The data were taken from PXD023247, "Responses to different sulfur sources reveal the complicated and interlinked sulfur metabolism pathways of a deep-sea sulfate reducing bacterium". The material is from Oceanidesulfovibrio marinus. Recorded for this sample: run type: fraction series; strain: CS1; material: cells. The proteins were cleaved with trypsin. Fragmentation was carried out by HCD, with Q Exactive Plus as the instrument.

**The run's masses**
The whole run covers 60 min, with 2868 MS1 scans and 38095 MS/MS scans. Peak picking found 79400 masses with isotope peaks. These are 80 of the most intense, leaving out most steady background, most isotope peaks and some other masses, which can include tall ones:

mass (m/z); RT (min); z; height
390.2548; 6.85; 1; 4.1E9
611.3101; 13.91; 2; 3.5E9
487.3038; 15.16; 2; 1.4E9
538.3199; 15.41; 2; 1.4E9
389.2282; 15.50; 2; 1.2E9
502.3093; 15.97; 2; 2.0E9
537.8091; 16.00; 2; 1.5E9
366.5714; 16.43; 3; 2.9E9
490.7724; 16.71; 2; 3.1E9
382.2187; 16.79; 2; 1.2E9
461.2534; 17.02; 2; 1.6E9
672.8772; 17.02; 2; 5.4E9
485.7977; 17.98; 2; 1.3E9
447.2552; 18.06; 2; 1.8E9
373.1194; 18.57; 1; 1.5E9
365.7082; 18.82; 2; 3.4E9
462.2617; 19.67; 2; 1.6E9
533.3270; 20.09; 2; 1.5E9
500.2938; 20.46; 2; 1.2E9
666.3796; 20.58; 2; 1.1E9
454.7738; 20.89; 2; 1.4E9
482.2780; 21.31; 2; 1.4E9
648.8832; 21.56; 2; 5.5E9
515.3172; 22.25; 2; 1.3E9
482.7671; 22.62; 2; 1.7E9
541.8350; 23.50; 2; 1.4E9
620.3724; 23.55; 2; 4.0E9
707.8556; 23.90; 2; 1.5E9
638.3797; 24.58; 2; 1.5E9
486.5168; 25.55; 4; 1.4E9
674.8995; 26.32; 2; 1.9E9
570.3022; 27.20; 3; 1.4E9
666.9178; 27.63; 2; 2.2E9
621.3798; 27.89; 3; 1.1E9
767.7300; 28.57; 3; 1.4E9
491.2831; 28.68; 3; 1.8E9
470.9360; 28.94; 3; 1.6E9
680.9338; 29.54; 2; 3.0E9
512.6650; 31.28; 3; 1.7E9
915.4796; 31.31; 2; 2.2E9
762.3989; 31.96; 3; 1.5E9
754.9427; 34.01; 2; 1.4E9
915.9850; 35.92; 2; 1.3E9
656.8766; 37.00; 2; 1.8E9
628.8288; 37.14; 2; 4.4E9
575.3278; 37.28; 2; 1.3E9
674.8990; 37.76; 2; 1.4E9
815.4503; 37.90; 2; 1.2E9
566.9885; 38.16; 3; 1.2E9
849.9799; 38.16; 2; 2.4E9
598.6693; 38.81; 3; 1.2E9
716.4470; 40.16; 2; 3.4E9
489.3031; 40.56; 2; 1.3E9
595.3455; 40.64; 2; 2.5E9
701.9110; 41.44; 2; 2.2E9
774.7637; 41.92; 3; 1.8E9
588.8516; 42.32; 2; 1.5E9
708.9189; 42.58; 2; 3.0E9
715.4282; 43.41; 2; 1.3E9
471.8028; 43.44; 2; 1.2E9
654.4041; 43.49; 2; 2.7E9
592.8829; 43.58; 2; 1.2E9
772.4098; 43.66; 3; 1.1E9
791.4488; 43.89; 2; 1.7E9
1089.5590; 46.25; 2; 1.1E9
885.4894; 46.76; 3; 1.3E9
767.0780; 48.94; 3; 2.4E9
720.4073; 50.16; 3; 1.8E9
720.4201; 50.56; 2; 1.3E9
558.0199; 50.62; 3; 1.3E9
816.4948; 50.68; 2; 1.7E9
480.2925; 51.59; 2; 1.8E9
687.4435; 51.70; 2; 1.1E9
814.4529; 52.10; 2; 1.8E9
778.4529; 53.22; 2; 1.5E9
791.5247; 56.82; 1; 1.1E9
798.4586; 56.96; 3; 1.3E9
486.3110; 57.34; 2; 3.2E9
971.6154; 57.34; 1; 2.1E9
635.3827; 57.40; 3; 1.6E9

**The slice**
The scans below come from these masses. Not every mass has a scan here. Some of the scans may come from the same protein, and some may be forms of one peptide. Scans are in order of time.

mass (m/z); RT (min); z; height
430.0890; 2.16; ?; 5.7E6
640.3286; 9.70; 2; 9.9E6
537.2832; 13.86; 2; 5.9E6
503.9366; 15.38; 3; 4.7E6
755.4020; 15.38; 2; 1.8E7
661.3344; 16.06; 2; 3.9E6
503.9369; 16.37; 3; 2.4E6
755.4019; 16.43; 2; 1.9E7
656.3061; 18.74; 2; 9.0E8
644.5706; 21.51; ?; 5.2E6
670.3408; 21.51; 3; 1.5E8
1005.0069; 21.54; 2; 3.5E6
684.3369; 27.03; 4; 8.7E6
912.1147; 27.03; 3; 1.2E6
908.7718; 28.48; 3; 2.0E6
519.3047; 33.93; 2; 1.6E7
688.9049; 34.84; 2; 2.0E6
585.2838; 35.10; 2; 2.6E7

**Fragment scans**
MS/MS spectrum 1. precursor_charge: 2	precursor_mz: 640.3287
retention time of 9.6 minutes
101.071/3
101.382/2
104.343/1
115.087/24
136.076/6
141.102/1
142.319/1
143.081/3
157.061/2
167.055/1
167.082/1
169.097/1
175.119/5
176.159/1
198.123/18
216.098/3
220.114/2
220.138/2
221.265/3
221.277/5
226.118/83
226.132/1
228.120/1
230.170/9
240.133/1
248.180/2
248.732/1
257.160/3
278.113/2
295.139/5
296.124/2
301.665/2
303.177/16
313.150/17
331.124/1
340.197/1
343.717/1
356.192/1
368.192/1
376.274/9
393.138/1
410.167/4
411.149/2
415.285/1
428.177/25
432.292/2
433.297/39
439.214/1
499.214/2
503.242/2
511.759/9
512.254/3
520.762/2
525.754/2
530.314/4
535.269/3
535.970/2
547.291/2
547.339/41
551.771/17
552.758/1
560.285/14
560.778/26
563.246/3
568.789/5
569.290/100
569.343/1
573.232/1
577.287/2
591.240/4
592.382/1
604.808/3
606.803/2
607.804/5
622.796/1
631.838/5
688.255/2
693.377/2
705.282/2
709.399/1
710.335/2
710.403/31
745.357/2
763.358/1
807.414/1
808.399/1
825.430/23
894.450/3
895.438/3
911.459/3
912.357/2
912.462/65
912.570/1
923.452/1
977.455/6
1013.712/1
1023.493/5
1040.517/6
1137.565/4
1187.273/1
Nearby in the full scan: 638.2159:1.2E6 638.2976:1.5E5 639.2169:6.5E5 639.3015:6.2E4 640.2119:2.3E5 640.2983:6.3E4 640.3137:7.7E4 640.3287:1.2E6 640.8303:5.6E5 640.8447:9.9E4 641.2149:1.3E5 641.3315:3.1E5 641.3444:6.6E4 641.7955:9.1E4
Sequence: AAPQSDYNGK(+229.16) [99%]
Peak annotations: 101.07 is Q immonium; 115.09 is a2; 136.08 is Y immonium; 141.10 is int AP-CO; 143.08 is b2; 169.10 is int AP; 198.12 is int PQ-CO; 216.10 is int QS; 226.12 is int PQ; 230.17 is whole tag; 240.13 is b3; 278.11 is int YN; 295.14 is int PQS-H2O; 313.15 is int PQS; 331.12 is int QSD; 340.20 is a4; 368.19 is b4; 376.27 is y1; 393.14 is int DYN; 415.29 is y2-H2O; 428.18 is int PQSD; 433.30 is y2; 511.76 is y7-H2O++; 512.25 is y7-NH3++; 520.76 is y7++; 530.31 is y3-NH3; 547.34 is y3; 560.29 is y8-H2O++; 560.78 is y8-NH3++; 569.29 is y8++; 591.24 is int PQSDY; 604.81 is y9++; 693.38 is y4-NH3; 705.28 is int PQSDYN; 710.40 is y4; 807.41 is y5-H2O; 808.40 is y5-NH3; 825.43 is y5; 894.45 is y6-H2O; 895.44 is y6-NH3; 912.46 is y6; 1023.49 is y7-NH3; 1040.52 is y7; 1137.57 is y8

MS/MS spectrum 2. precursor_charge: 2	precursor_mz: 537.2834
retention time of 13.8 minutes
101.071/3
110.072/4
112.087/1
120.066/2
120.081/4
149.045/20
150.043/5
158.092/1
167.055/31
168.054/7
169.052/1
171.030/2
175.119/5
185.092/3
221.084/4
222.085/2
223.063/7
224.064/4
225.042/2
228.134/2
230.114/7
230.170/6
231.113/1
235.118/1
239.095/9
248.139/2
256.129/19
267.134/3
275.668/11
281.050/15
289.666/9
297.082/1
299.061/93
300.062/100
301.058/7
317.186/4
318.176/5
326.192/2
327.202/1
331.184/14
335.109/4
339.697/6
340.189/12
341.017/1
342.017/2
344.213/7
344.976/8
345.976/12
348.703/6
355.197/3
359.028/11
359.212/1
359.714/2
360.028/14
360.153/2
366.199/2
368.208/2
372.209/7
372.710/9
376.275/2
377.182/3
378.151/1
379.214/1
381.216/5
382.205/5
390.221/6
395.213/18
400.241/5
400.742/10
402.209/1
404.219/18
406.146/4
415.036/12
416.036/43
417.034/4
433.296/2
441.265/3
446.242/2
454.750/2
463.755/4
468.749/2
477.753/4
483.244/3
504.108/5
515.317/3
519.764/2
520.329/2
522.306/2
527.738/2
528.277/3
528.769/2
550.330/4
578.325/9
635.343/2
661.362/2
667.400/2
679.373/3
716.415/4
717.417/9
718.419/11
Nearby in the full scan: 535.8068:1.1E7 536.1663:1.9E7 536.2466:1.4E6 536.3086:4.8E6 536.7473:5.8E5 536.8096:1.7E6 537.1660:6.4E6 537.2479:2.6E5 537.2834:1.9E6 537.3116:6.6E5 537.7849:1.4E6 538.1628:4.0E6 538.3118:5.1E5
Sequence: (+229.16)-NPHTQFT [95%]
Peak annotations: 101.07 is Q immonium; 110.07 is H immonium; 120.07 is y1; 120.08 is F immonium; 230.17 is whole tag; 267.13 is y2; 331.18 is b4-H2O++; 340.19 is b4++; 344.21 is b1; 377.18 is y3-H2O; 395.21 is b5-H2O++; 404.22 is b5++; 441.27 is b2; 468.75 is b6-H2O++; 477.75 is b6++; 528.28 is parent-H2O++; 528.77 is parent-NH3++; 550.33 is a3; 578.33 is b3; 661.36 is b4-H2O; 679.37 is b4

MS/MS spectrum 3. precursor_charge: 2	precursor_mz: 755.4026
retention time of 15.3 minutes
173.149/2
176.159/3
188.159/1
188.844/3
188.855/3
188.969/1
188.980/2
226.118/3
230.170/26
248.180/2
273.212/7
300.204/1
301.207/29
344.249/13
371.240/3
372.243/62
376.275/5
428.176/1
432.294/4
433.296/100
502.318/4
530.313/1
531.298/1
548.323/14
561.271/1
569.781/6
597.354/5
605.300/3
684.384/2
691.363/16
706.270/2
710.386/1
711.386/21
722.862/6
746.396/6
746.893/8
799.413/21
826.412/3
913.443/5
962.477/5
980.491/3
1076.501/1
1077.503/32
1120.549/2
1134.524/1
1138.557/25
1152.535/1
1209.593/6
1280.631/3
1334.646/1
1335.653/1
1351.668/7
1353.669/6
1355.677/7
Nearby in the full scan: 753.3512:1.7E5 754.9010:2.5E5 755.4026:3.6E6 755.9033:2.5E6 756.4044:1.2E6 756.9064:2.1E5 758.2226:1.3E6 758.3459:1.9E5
Sequence: (+229.16)-AAPQSDYN(+0.98)GK(+229.16) [99%]
Peak annotations: 226.12 is int PQ; 230.17 is whole tag; 273.21 is a1; 301.21 is b1; 344.25 is a2; 372.24 is b2; 376.28 is y1; 428.18 is int PQSD; 433.30 is y2; 530.31 is y3-H2O; 531.30 is y3-NH3; 548.32 is y3; 561.27 is y8-NH3++; 569.78 is y8++; 597.35 is b4; 605.30 is y9++; 684.38 is b5; 706.27 is int PQSDYN(+0.98); 711.39 is y4; 746.40 is parent-H2O++; 746.89 is parent-NH3++; 799.41 is b6; 826.41 is y5; 913.44 is y6; 962.48 is b7; 1077.50 is b8; 1120.55 is y8-H2O; 1134.52 is b9; 1138.56 is y8; 1209.59 is y9

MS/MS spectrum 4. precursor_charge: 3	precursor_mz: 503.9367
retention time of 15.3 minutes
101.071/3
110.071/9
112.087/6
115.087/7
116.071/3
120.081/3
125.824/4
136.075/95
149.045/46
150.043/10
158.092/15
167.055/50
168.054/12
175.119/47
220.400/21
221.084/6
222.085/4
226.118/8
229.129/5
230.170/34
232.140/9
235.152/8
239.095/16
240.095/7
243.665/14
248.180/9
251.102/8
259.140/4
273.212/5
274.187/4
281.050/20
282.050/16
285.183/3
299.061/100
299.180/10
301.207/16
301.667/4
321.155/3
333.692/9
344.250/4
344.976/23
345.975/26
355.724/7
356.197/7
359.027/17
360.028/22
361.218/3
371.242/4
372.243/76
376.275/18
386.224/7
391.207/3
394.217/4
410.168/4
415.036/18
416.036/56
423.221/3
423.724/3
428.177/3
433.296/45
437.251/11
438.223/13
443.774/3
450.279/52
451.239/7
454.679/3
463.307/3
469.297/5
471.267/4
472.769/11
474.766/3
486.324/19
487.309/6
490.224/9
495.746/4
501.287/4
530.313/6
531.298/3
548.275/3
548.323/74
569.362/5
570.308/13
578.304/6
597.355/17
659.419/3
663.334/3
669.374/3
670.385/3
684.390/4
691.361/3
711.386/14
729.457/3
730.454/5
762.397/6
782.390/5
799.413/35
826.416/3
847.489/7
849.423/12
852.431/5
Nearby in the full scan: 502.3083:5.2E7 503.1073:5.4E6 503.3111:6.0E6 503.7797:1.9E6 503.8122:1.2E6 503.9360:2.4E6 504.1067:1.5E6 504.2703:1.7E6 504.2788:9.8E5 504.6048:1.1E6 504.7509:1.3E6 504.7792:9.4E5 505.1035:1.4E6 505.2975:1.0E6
The same neutral mass as scan 3, at another charge and at about the same time. Shared peaks include scan 3's b4, b5, b6, y1, y2, y3, y4 and y5.
Sequence: (+229.16)-AAPQSDYN(+0.98)GK(+229.16) [99%]
Peak annotations: 101.07 is Q immonium; 136.08 is Y immonium; 230.17 is whole tag; 273.21 is a1; 301.21 is b1; 344.25 is a2; 356.20 is y4++; 372.24 is b2; 376.28 is y1; 428.18 is int PQSD; 433.30 is y2; 469.30 is b3; 530.31 is y3-H2O; 531.30 is y3-NH3; 548.32 is y3; 569.36 is a4; 597.36 is b4; 684.39 is b5; 711.39 is y4; 782.39 is b6-NH3; 799.41 is b6; 826.42 is y5

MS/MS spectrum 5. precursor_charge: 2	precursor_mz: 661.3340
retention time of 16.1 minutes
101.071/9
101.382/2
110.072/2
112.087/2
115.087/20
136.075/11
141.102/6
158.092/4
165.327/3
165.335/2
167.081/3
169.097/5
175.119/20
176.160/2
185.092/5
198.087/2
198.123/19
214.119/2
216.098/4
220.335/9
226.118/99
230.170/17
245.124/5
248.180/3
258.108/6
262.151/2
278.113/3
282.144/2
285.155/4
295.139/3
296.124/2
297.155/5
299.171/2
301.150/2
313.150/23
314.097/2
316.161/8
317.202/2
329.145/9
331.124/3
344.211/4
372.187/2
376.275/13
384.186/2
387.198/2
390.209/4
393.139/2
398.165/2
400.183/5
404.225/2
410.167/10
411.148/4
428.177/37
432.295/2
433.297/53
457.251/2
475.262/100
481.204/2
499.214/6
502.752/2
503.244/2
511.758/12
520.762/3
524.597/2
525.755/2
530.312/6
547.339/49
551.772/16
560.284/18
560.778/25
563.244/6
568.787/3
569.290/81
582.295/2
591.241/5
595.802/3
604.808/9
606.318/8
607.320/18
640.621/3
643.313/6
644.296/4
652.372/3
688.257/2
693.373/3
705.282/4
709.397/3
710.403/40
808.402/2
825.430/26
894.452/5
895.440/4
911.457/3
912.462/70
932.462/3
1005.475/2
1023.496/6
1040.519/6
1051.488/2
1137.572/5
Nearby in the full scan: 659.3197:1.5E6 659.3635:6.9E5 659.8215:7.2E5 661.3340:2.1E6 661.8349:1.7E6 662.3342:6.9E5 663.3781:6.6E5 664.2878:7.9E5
Compared with scan 1, the neutral mass is about 42.01 Da heavier. The peaks in common include that scan's y4, y5, y6, y7, y7++, y8, y8++ and y9++. Shifted by that mass: scan 1's b2 to 185.09, b3 to 282.14.
Sequence: (+42.01)-AAPQSDYNGK(+229.16) [99%]
Peak annotations: 101.07 is Q immonium; 136.08 is Y immonium; 141.10 is int AP-CO; 167.08 is b2-H2O; 169.10 is int AP; 185.09 is b2; 198.09 is int QS-H2O; 198.12 is int PQ-CO; 216.10 is int QS; 226.12 is int PQ; 230.17 is whole tag; 278.11 is int YN; 282.14 is b3; 295.14 is int PQS-H2O; 297.16 is int APQ; 313.15 is int PQS; 331.12 is int QSD; 376.28 is y1; 384.19 is int APQS; 393.14 is int DYN; 428.18 is int PQSD; 433.30 is y2; 511.76 is y7-H2O++; 520.76 is y7++; 530.31 is y3-NH3; 547.34 is y3; 560.28 is y8-H2O++; 560.78 is y8-NH3++; 569.29 is y8++; 591.24 is int PQSDY; 595.80 is y9-H2O++; 604.81 is y9++; 693.37 is y4-NH3; 705.28 is int PQSDYN; 710.40 is y4; 808.40 is y5-NH3; 825.43 is y5; 894.45 is y6-H2O; 895.44 is y6-NH3; 912.46 is y6; 1023.50 is y7-NH3; 1040.52 is y7; 1137.57 is y8

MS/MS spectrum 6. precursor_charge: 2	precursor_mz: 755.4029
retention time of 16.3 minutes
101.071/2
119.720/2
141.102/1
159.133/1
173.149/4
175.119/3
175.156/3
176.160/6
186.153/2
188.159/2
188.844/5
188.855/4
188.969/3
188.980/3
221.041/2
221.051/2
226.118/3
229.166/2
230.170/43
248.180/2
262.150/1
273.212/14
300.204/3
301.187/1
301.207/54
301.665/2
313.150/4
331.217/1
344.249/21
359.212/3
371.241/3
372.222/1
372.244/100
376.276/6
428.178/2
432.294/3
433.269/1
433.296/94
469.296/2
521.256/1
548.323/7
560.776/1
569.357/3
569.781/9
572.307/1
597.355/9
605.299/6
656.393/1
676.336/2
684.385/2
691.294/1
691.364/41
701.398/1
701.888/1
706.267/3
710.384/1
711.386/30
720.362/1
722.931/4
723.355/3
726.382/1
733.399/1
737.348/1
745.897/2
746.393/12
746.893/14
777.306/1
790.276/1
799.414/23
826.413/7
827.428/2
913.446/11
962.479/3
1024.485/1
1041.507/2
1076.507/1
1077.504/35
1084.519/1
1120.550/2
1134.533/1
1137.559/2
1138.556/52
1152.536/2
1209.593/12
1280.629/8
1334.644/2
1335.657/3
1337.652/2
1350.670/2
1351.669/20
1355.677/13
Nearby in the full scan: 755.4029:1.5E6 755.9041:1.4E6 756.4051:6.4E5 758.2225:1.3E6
The same precursor as scan 3. The peaks in common include scan 3's y3, y4, y5, y6, y8, y8++, y9 and y9++.
Sequence: (+229.16)-AAPQSDYN(+0.98)GK(+229.16) [99%]
Peak annotations: 101.07 is Q immonium; 226.12 is int PQ; 230.17 is whole tag; 273.21 is a1; 301.21 is b1; 313.15 is int PQS; 344.25 is a2; 372.24 is b2; 376.28 is y1; 428.18 is int PQSD; 433.30 is y2; 469.30 is b3; 521.26 is y7++; 548.32 is y3; 560.78 is y8-H2O++; 569.36 is a4; 569.78 is y8++; 597.36 is b4; 605.30 is y9++; 656.39 is a5; 684.39 is b5; 706.27 is int PQSDYN(+0.98); 711.39 is y4; 746.39 is parent-H2O++; 746.89 is parent-NH3++; 799.41 is b6; 826.41 is y5; 913.45 is y6; 962.48 is b7; 1024.49 is y7-NH3; 1041.51 is y7; 1077.50 is b8; 1120.55 is y8-H2O; 1134.53 is b9; 1138.56 is y8; 1209.59 is y9

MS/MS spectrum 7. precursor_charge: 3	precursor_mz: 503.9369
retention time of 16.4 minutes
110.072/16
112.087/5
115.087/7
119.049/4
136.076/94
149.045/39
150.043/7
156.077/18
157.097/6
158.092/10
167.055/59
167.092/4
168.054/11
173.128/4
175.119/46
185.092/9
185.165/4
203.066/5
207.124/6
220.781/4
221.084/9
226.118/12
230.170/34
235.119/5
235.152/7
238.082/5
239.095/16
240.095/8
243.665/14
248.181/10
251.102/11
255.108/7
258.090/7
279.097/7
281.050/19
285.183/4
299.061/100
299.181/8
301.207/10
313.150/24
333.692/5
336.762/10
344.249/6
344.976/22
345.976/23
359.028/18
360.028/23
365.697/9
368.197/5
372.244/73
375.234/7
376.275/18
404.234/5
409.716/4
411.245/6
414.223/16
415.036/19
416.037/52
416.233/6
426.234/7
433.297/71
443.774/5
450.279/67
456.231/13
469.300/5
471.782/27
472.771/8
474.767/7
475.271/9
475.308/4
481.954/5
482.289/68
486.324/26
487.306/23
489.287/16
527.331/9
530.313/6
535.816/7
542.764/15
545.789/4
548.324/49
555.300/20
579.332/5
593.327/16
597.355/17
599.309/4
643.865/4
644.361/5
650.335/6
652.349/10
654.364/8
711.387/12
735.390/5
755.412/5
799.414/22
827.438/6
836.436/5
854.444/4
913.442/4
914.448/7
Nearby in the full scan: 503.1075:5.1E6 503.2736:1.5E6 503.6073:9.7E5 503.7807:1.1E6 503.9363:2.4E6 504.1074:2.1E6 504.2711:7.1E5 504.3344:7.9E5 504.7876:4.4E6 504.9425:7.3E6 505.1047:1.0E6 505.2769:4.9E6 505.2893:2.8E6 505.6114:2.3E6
Same precursor as scan 4. Shared peaks include that scan's b2, b3, b4, b6, y1, y2, y3 and y4.
Sequence: (+229.16)-AAPQSDYN(+0.98)GK(+229.16) [99%]
Peak annotations: 136.08 is Y immonium; 230.17 is whole tag; 301.21 is b1; 313.15 is int PQS; 344.25 is a2; 372.24 is b2; 376.28 is y1; 433.30 is y2; 469.30 is b3; 530.31 is y3-H2O; 548.32 is y3; 597.36 is b4; 711.39 is y4; 799.41 is b6; 913.44 is y6

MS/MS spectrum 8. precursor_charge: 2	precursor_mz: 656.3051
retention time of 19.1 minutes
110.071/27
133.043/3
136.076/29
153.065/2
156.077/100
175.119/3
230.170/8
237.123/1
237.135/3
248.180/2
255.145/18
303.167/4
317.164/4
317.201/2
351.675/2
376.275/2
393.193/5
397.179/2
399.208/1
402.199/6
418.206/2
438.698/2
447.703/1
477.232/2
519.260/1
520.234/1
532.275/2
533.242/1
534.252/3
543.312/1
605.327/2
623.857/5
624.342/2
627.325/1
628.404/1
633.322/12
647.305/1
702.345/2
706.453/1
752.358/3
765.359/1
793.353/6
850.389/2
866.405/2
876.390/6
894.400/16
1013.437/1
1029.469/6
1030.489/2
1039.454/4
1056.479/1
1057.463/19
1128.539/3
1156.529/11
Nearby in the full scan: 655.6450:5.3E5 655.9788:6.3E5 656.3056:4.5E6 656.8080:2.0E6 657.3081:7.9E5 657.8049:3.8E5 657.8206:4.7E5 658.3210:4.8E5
Sequence: (+229.16)-SC(+57.02)GVC(+57.02)TYVH [99%]
Peak annotations: 110.07 is H immonium; 133.04 is C(cam) immonium; 136.08 is Y immonium; 156.08 is y1; 230.17 is whole tag; 237.14 is y2-H2O; 255.15 is y2; 317.20 is b1; 418.21 is y3; 477.23 is b2; 519.26 is y4; 534.25 is b3; 605.33 is a4; 633.32 is b4; 765.36 is a5; 793.35 is b5; 866.41 is a6; 876.39 is b6-H2O; 894.40 is b6; 1029.47 is a7; 1039.45 is b7-H2O; 1057.46 is b7; 1128.54 is a8; 1156.53 is b8

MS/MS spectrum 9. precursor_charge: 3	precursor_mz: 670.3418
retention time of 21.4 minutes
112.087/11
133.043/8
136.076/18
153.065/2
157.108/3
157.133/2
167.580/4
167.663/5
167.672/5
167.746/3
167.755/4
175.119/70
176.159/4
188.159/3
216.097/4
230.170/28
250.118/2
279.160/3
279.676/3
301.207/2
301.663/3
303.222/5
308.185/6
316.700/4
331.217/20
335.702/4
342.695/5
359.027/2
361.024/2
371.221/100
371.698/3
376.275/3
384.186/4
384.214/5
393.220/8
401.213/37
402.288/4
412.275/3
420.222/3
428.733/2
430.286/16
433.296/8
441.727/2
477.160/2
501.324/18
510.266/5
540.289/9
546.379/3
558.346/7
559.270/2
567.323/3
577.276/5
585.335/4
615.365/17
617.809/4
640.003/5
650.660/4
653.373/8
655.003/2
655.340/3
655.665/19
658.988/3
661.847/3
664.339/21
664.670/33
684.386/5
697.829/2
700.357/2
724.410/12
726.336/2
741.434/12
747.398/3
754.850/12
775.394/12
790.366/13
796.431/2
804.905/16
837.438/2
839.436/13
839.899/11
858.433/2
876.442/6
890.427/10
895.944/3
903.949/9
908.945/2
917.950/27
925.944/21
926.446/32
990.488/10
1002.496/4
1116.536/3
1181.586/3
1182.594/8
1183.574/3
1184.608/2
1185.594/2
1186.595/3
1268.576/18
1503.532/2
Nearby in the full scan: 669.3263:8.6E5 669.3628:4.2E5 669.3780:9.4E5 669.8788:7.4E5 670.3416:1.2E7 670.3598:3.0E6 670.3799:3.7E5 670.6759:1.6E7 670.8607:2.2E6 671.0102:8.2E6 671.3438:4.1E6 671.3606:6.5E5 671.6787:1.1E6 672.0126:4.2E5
Sequence: (+229.16)-TVAGGC(+57.02)TNYDALRPER [99%]
Peak annotations: 112.09 is R-NH3 immonium; 133.04 is C(cam) immonium; 136.08 is Y immonium; 157.11 is y1-H2O; 175.12 is y1; 216.10 is int TN; 230.17 is whole tag; 279.16 is y4++; 303.22 is a1; 331.22 is b1; 335.70 is y5++; 371.22 is y6++; 384.19 is y3-NH3; 401.21 is y3; 402.29 is a2; 412.28 is b2-H2O; 420.22 is y7-NH3++; 428.73 is y7++; 430.29 is b2; 501.32 is b3; 510.27 is y8++; 540.29 is y4-NH3; 558.35 is b4; 615.37 is b5; 617.81 is y10++; 653.37 is y5-NH3; 664.34 is parent-H2O+++; 664.67 is parent-NH3+++; 697.83 is y11++; 724.41 is y6-NH3; 726.34 is y12++; 741.43 is y6; 747.40 is a6; 754.85 is y13++; 775.39 is b6; 790.37 is y14++; 804.91 is b13++; 839.44 is y7-NH3; 839.90 is y15++; 858.43 is b7-H2O; 876.44 is b7; 908.95 is b15-H2O++; 917.95 is b15++; 990.49 is b8; 1002.50 is y8-NH3; 1116.54 is y9-NH3; 1268.58 is b10

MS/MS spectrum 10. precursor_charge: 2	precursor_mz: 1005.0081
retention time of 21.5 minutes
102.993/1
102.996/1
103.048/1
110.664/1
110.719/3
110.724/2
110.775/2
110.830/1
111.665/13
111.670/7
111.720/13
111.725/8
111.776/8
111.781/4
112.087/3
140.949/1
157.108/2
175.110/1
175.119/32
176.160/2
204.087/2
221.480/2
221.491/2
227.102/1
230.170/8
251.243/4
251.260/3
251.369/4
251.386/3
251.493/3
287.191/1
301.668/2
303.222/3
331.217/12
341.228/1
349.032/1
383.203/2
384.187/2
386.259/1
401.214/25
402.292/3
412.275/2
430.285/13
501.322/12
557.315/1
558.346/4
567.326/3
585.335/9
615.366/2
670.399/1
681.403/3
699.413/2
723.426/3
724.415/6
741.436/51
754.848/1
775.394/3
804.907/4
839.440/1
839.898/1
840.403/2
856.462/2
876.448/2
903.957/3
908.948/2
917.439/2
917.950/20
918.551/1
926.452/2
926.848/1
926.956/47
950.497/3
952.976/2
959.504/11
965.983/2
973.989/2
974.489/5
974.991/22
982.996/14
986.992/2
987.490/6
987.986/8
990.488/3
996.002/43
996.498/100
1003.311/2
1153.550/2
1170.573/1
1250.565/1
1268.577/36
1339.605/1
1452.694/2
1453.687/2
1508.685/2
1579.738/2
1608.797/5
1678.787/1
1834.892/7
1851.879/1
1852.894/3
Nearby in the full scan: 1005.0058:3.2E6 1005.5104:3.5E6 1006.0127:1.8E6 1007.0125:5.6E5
The same neutral mass as scan 9, in a different charge state and at about the same time. Shared peaks include scan 9's b10, b13++, b15++, y1, y3, y6, y13++ and y15++.
Sequence: (+229.16)-TVAGGC(+57.02)TNYDALRPER [99%]
Peak annotations: 112.09 is R-NH3 immonium; 157.11 is y1-H2O; 175.12 is y1; 227.10 is int PE; 230.17 is whole tag; 303.22 is a1; 331.22 is b1; 341.23 is int ALR; 383.20 is y3-H2O; 384.19 is y3-NH3; 401.21 is y3; 402.29 is a2; 412.28 is b2-H2O; 430.29 is b2; 501.32 is b3; 557.32 is y4; 558.35 is b4; 615.37 is b5; 670.40 is y5; 723.43 is y6-H2O; 724.42 is y6-NH3; 741.44 is y6; 754.85 is y13++; 775.39 is b6; 804.91 is b13++; 839.44 is y7-NH3; 839.90 is y15++; 840.40 is y15++ iso1; 856.46 is y7; 876.45 is b7; 908.95 is b15-H2O++; 917.95 is b15++; 990.49 is b8; 996.00 is parent-H2O++; 996.50 is parent-NH3++; 1153.55 is b9; 1250.57 is b10-H2O; 1268.58 is b10; 1339.61 is b11; 1452.69 is b12; 1453.69 is b12 iso1; 1508.69 is y13; 1579.74 is y14; 1608.80 is b13; 1678.79 is y15; 1834.89 is b15

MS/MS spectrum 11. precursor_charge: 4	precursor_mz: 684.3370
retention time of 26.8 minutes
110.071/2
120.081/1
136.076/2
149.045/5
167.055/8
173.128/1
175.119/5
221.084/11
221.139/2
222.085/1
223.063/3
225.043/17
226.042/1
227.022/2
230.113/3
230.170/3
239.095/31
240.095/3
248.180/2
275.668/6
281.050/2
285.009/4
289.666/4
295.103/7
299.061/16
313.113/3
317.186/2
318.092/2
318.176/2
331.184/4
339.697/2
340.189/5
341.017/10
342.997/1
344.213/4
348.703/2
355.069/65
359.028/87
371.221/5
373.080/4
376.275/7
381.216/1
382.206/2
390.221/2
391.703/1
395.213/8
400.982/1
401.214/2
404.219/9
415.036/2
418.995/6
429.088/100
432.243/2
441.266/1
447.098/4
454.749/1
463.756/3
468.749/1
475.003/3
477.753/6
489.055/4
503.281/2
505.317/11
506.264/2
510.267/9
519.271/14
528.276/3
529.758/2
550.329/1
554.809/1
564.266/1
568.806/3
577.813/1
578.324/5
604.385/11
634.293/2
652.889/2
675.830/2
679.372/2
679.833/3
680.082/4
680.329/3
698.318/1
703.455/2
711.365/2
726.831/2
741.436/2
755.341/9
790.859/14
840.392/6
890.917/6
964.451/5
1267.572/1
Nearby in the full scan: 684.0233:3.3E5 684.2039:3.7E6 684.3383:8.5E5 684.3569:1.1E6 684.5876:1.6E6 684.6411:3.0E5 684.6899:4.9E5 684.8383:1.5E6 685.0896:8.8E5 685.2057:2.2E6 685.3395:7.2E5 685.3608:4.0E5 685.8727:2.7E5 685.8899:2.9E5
Compared with scan 9, the neutral mass is about 725.32 Da heavier. Recurring here: scan 9's y1, y3, y6, y6++ and y8++.
Sequence: (+229.16)-NPHTQFTVAGGC(+57.02)TN(+0.98)YDALRPER [95%]
Peak annotations: 110.07 is H immonium; 120.08 is F immonium; 136.08 is Y immonium; 175.12 is y1; 230.17 is whole tag; 289.67 is b3++; 331.18 is b4-H2O++; 340.19 is b4++; 344.21 is b1; 371.22 is y6++; 395.21 is b5-H2O++; 401.21 is y3; 404.22 is b5++; 441.27 is b2; 468.75 is b6-H2O++; 477.75 is b6++; 510.27 is y8++; 519.27 is b7-H2O++; 528.28 is b7++; 550.33 is a3; 568.81 is b8-H2O++; 577.81 is b8++; 578.32 is b3; 679.37 is b4; 679.83 is parent-H2O++++; 680.08 is parent-NH3++++; 680.33 is parent-NH3++++ iso1; 698.32 is y11++; 726.83 is y12++; 741.44 is y6; 755.34 is y13++; 790.86 is y14++; 840.39 is y15++; 890.92 is y16++; 964.45 is y17++

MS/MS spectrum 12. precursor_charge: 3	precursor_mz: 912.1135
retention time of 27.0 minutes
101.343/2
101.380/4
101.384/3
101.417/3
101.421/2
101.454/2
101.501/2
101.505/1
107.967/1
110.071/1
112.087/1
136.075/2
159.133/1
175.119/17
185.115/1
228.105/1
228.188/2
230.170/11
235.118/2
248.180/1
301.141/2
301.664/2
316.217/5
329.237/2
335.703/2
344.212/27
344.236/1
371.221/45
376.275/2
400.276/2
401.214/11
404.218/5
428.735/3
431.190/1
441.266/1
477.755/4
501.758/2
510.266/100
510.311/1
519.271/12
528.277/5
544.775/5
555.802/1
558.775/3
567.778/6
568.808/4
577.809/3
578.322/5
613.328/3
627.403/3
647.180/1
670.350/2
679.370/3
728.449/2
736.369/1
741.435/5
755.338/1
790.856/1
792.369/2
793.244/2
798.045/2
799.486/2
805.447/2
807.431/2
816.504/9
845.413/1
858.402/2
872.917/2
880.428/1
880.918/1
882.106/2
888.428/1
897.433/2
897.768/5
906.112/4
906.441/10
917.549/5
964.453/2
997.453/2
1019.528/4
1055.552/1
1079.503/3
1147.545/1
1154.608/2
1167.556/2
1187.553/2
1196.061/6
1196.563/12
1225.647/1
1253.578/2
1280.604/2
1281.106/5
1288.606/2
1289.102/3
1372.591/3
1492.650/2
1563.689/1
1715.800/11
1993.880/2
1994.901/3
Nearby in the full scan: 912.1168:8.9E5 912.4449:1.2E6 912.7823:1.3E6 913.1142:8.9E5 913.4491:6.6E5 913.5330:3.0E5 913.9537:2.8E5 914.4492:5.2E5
Same neutral mass as scan 11, in a different charge state and at about the same time. The peaks in common include that scan's y1, y3, y6, y6++, y8++, y13++, y14++ and y17++.
Sequence: (+229.16)-NPHTQFTVAGGC(+57.02)TN(+0.98)YDALRPER [99%]
Peak annotations: 110.07 is H immonium; 112.09 is R-NH3 immonium; 136.08 is Y immonium; 175.12 is y1; 230.17 is whole tag; 235.12 is int PH; 316.22 is a1; 335.70 is y5++; 344.21 is b1; 371.22 is y6++; 401.21 is y3; 404.22 is b5++; 428.74 is y7++; 441.27 is b2; 477.76 is b6++; 501.76 is y8-NH3++; 510.27 is y8++; 519.27 is b7-H2O++; 528.28 is b7++; 558.78 is y9-H2O++; 567.78 is y9++; 568.81 is b8-H2O++; 577.81 is b8++; 578.32 is b3; 613.33 is b9++; 670.35 is b11++; 679.37 is b4; 741.44 is y6; 755.34 is y13++; 790.86 is y14++; 792.37 is b13-NH3++; 807.43 is b5; 858.40 is b14++; 906.11 is parent-H2O+++; 906.44 is parent-NH3+++; 964.45 is y17++; 997.45 is b16++; 1019.53 is y8; 1055.55 is b7; 1147.55 is y20++; 1154.61 is b8; 1167.56 is b19++; 1187.55 is y21-NH3++; 1196.06 is y21++; 1196.56 is y21++ iso1; 1225.65 is b9; 1280.60 is b21++; 1281.11 is b21++ iso1; 1492.65 is y13-NH3; 1563.69 is y14-NH3; 1715.80 is b14; 1993.88 is b16

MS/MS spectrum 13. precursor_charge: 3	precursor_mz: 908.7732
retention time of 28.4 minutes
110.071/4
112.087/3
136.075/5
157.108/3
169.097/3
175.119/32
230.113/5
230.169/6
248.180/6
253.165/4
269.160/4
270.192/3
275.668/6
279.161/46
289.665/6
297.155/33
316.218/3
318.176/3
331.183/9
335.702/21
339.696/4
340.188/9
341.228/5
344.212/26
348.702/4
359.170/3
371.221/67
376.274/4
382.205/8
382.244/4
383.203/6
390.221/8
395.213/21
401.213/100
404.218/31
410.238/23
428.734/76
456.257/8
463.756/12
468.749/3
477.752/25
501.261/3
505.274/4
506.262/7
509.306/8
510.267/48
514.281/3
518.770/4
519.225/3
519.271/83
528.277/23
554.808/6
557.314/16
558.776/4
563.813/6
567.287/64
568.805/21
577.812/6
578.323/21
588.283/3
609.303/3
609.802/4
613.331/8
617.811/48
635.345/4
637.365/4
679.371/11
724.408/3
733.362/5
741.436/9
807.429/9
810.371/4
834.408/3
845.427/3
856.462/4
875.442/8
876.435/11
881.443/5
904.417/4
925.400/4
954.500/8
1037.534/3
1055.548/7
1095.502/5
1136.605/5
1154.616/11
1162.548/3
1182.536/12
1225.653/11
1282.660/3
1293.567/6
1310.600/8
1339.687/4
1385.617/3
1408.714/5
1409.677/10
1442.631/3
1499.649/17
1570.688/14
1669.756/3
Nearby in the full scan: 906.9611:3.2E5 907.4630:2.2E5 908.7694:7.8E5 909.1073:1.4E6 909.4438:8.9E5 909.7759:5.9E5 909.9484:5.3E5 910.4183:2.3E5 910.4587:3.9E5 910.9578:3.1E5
Against scan 12, this peptide measures about 10.02 Da lighter. Shared peaks include that scan's b9++, y1, y3, y5++, y6, y6++, y7++ and y8++. Shifted by that mass, divided by the ion's charge: scan 12's b19++ to 1162.55.
Sequence: (+229.16)-NPHTQFTVAGGC(+47.98)TNYDALRPER [85%]; alternatively none of these [15%]
Peak annotations: 110.07 is H immonium; 112.09 is R-NH3 immonium; 136.08 is Y immonium; 157.11 is y1-H2O; 175.12 is y1; 230.11 is int TQ; 230.17 is whole tag; 270.19 is int LR; 279.16 is y4++; 289.67 is b3++; 316.22 is a1; 331.18 is b4-H2O++; 335.70 is y5++; 340.19 is b4++; 341.23 is int ALR; 344.21 is b1; 371.22 is y6++; 383.20 is y3-H2O; 395.21 is b5-H2O++; 401.21 is y3; 404.22 is b5++; 428.73 is y7++; 456.26 is int DALR; 468.75 is b6-H2O++; 477.75 is b6++; 501.26 is y8-H2O++; 510.27 is y8++; 519.27 is b7-H2O++; 528.28 is b7++; 557.31 is y4; 558.78 is y9-NH3++; 567.29 is y9++; 568.81 is b8-H2O++; 577.81 is b8++; 578.32 is b3; 609.30 is y10-NH3++; 609.80 is y10-NH3++ iso1; 613.33 is b9++; 617.81 is y10++; 679.37 is b4; 724.41 is y6-NH3; 741.44 is y6; 807.43 is b5; 856.46 is y7; 954.50 is b6; 1037.53 is b7-H2O; 1055.55 is b7; 1136.61 is b8-H2O; 1154.62 is b8; 1162.55 is b19++; 1182.54 is y21-NH3++; 1225.65 is b9; 1339.69 is b11; 1385.62 is y11; 1442.63 is y12; 1499.65 is y13; 1570.69 is y14; 1669.76 is y15

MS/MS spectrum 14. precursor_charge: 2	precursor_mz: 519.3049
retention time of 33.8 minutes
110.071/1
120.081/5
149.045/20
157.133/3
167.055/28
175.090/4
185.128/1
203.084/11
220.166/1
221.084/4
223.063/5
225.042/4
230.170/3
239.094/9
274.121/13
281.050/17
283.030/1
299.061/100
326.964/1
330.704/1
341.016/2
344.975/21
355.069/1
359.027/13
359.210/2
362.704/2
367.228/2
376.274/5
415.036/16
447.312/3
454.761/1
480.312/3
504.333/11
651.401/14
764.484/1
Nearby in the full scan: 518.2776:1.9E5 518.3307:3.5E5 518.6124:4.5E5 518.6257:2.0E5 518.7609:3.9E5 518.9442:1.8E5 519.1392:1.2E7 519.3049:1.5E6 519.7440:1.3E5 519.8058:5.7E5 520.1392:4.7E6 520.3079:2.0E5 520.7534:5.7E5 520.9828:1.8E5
Sequence: AMAIFGAK(+229.16) [99%]
Peak annotations: 120.08 is F immonium; 175.09 is a2; 203.08 is b2; 230.17 is whole tag; 274.12 is b3; 376.27 is y1; 447.31 is y2; 504.33 is y3; 651.40 is y4; 764.48 is y5

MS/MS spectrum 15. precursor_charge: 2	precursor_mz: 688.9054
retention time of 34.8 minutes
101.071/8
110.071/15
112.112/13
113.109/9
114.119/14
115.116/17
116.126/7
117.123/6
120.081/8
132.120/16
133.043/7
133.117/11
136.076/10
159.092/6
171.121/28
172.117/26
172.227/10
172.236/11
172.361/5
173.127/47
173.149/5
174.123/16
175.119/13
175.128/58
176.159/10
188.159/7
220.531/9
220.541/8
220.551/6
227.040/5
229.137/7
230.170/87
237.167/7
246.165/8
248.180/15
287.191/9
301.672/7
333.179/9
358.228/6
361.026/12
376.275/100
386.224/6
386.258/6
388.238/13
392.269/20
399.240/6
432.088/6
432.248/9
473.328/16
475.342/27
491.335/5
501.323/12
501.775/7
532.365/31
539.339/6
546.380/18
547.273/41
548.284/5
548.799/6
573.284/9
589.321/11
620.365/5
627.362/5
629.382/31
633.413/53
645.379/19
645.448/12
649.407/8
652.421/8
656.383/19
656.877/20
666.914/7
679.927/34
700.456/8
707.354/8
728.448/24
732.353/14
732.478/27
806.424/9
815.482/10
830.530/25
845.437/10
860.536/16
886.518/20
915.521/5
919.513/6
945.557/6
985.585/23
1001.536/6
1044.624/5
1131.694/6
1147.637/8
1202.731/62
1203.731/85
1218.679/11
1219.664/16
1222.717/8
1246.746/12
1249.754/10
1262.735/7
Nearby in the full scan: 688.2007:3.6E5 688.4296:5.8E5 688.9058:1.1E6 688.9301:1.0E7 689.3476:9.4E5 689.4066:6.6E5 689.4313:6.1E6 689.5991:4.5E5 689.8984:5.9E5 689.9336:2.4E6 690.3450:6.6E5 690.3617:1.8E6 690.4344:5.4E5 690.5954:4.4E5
Sequence: (+229.16)-CVDNAIGVK(+229.16) [99%]
Peak annotations: 230.17 is whole tag; 333.18 is b1; 376.28 is y1; 432.25 is b2; 475.34 is y2; 532.37 is y3; 547.27 is b3; 645.45 is y4; 732.35 is b5; 830.53 is y6; 845.44 is b6; 945.56 is y7; 1001.54 is b8; 1044.62 is y8

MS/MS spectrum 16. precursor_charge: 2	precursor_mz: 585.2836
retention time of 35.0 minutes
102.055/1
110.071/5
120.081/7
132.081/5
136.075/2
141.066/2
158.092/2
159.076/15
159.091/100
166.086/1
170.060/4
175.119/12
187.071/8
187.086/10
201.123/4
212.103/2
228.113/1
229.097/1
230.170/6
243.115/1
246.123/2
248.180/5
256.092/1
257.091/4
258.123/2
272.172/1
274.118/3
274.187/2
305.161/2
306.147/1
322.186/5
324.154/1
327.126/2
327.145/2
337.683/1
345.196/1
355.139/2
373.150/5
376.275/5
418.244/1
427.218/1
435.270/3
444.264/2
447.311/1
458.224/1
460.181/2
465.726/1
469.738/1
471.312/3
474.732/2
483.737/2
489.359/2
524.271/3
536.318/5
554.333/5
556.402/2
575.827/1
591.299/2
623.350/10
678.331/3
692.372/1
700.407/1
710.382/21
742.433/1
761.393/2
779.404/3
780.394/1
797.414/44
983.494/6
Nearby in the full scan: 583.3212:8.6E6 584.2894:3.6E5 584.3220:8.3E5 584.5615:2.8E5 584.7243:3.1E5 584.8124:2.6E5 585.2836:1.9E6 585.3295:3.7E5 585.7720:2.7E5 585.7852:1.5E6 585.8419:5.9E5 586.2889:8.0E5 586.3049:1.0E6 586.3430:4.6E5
Sequence: DAWSSSTLFR [99%]
Peak annotations: 120.08 is F immonium; 158.09 is y1-NH3; 159.08 is a2; 159.09 is W immonium; 175.12 is y1; 187.07 is b2; 246.12 is int WS-CO; 258.12 is int AW; 274.12 is int WS; 305.16 is y2-NH3; 322.19 is y2; 355.14 is b3-H2O; 373.15 is b3; 418.24 is y3-NH3; 435.27 is y3; 460.18 is b4; 483.74 is y8-NH3++; 536.32 is y4; 623.35 is y5; 692.37 is y6-H2O; 710.38 is y6; 779.40 is y7-H2O; 780.39 is y7-NH3; 797.41 is y7; 983.49 is y8

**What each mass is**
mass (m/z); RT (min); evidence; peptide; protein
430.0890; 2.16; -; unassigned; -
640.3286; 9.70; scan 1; AAPQSDYNGK(+229.16); Periplasmic [NiFe] hydrogenase large subunit (A0A6P1ZIP9)
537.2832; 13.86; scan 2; (+229.16)-NPHTQFT; Periplasmic [NiFe] hydrogenase large subunit (A0A6P1ZIP9)
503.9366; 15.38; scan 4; (+229.16)-AAPQSDYN(+0.98)GK(+229.16); Periplasmic [NiFe] hydrogenase large subunit (A0A6P1ZIP9)
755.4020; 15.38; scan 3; (+229.16)-AAPQSDYN(+0.98)GK(+229.16); Periplasmic [NiFe] hydrogenase large subunit (A0A6P1ZIP9)
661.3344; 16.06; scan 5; (+42.01)-AAPQSDYNGK(+229.16); Periplasmic [NiFe] hydrogenase large subunit (A0A6P1ZIP9)
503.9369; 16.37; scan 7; (+229.16)-AAPQSDYN(+0.98)GK(+229.16); Periplasmic [NiFe] hydrogenase large subunit (A0A6P1ZIP9)
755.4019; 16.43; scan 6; (+229.16)-AAPQSDYN(+0.98)GK(+229.16); Periplasmic [NiFe] hydrogenase large subunit (A0A6P1ZIP9)
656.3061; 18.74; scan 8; (+229.16)-SC(+57.02)GVC(+57.02)TYVH; Periplasmic [NiFe] hydrogenase large subunit (A0A6P1ZIP9)
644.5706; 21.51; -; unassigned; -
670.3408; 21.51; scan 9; (+229.16)-TVAGGC(+57.02)TNYDALRPER; Periplasmic [NiFe] hydrogenase large subunit (A0A6P1ZIP9)
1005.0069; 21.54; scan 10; (+229.16)-TVAGGC(+57.02)TNYDALRPER; Periplasmic [NiFe] hydrogenase large subunit (A0A6P1ZIP9)
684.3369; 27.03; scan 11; (+229.16)-NPHTQFTVAGGC(+57.02)TN(+0.98)YDALRPER; Periplasmic [NiFe] hydrogenase large subunit (A0A6P1ZIP9)
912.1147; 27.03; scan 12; (+229.16)-NPHTQFTVAGGC(+57.02)TN(+0.98)YDALRPER; Periplasmic [NiFe] hydrogenase large subunit (A0A6P1ZIP9)
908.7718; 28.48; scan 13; (+229.16)-NPHTQFTVAGGC(+47.98)TNYDALRPER; Periplasmic [NiFe] hydrogenase large subunit (A0A6P1ZIP9)
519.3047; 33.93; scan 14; AMAIFGAK(+229.16); Periplasmic [NiFe] hydrogenase large subunit (A0A6P1ZIP9)
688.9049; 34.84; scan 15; (+229.16)-CVDNAIGVK(+229.16); Periplasmic [NiFe] hydrogenase large subunit (A0A6P1ZIP9)
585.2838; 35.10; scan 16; DAWSSSTLFR; Periplasmic [NiFe] hydrogenase large subunit (A0A6P1ZIP9)

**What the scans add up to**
- Scans 1, 2, 3, 4, 5, 6, 7, 8, 9, 10, 11, 12, 13, 14, 15 and 16: 8 peptides of Periplasmic [NiFe] hydrogenase large subunit (DQK91_07035, A0A6P1ZIP9). These scans cover residues 2-11, 37-46, 67-75, 82-90 and 212-241 of its 554 residues.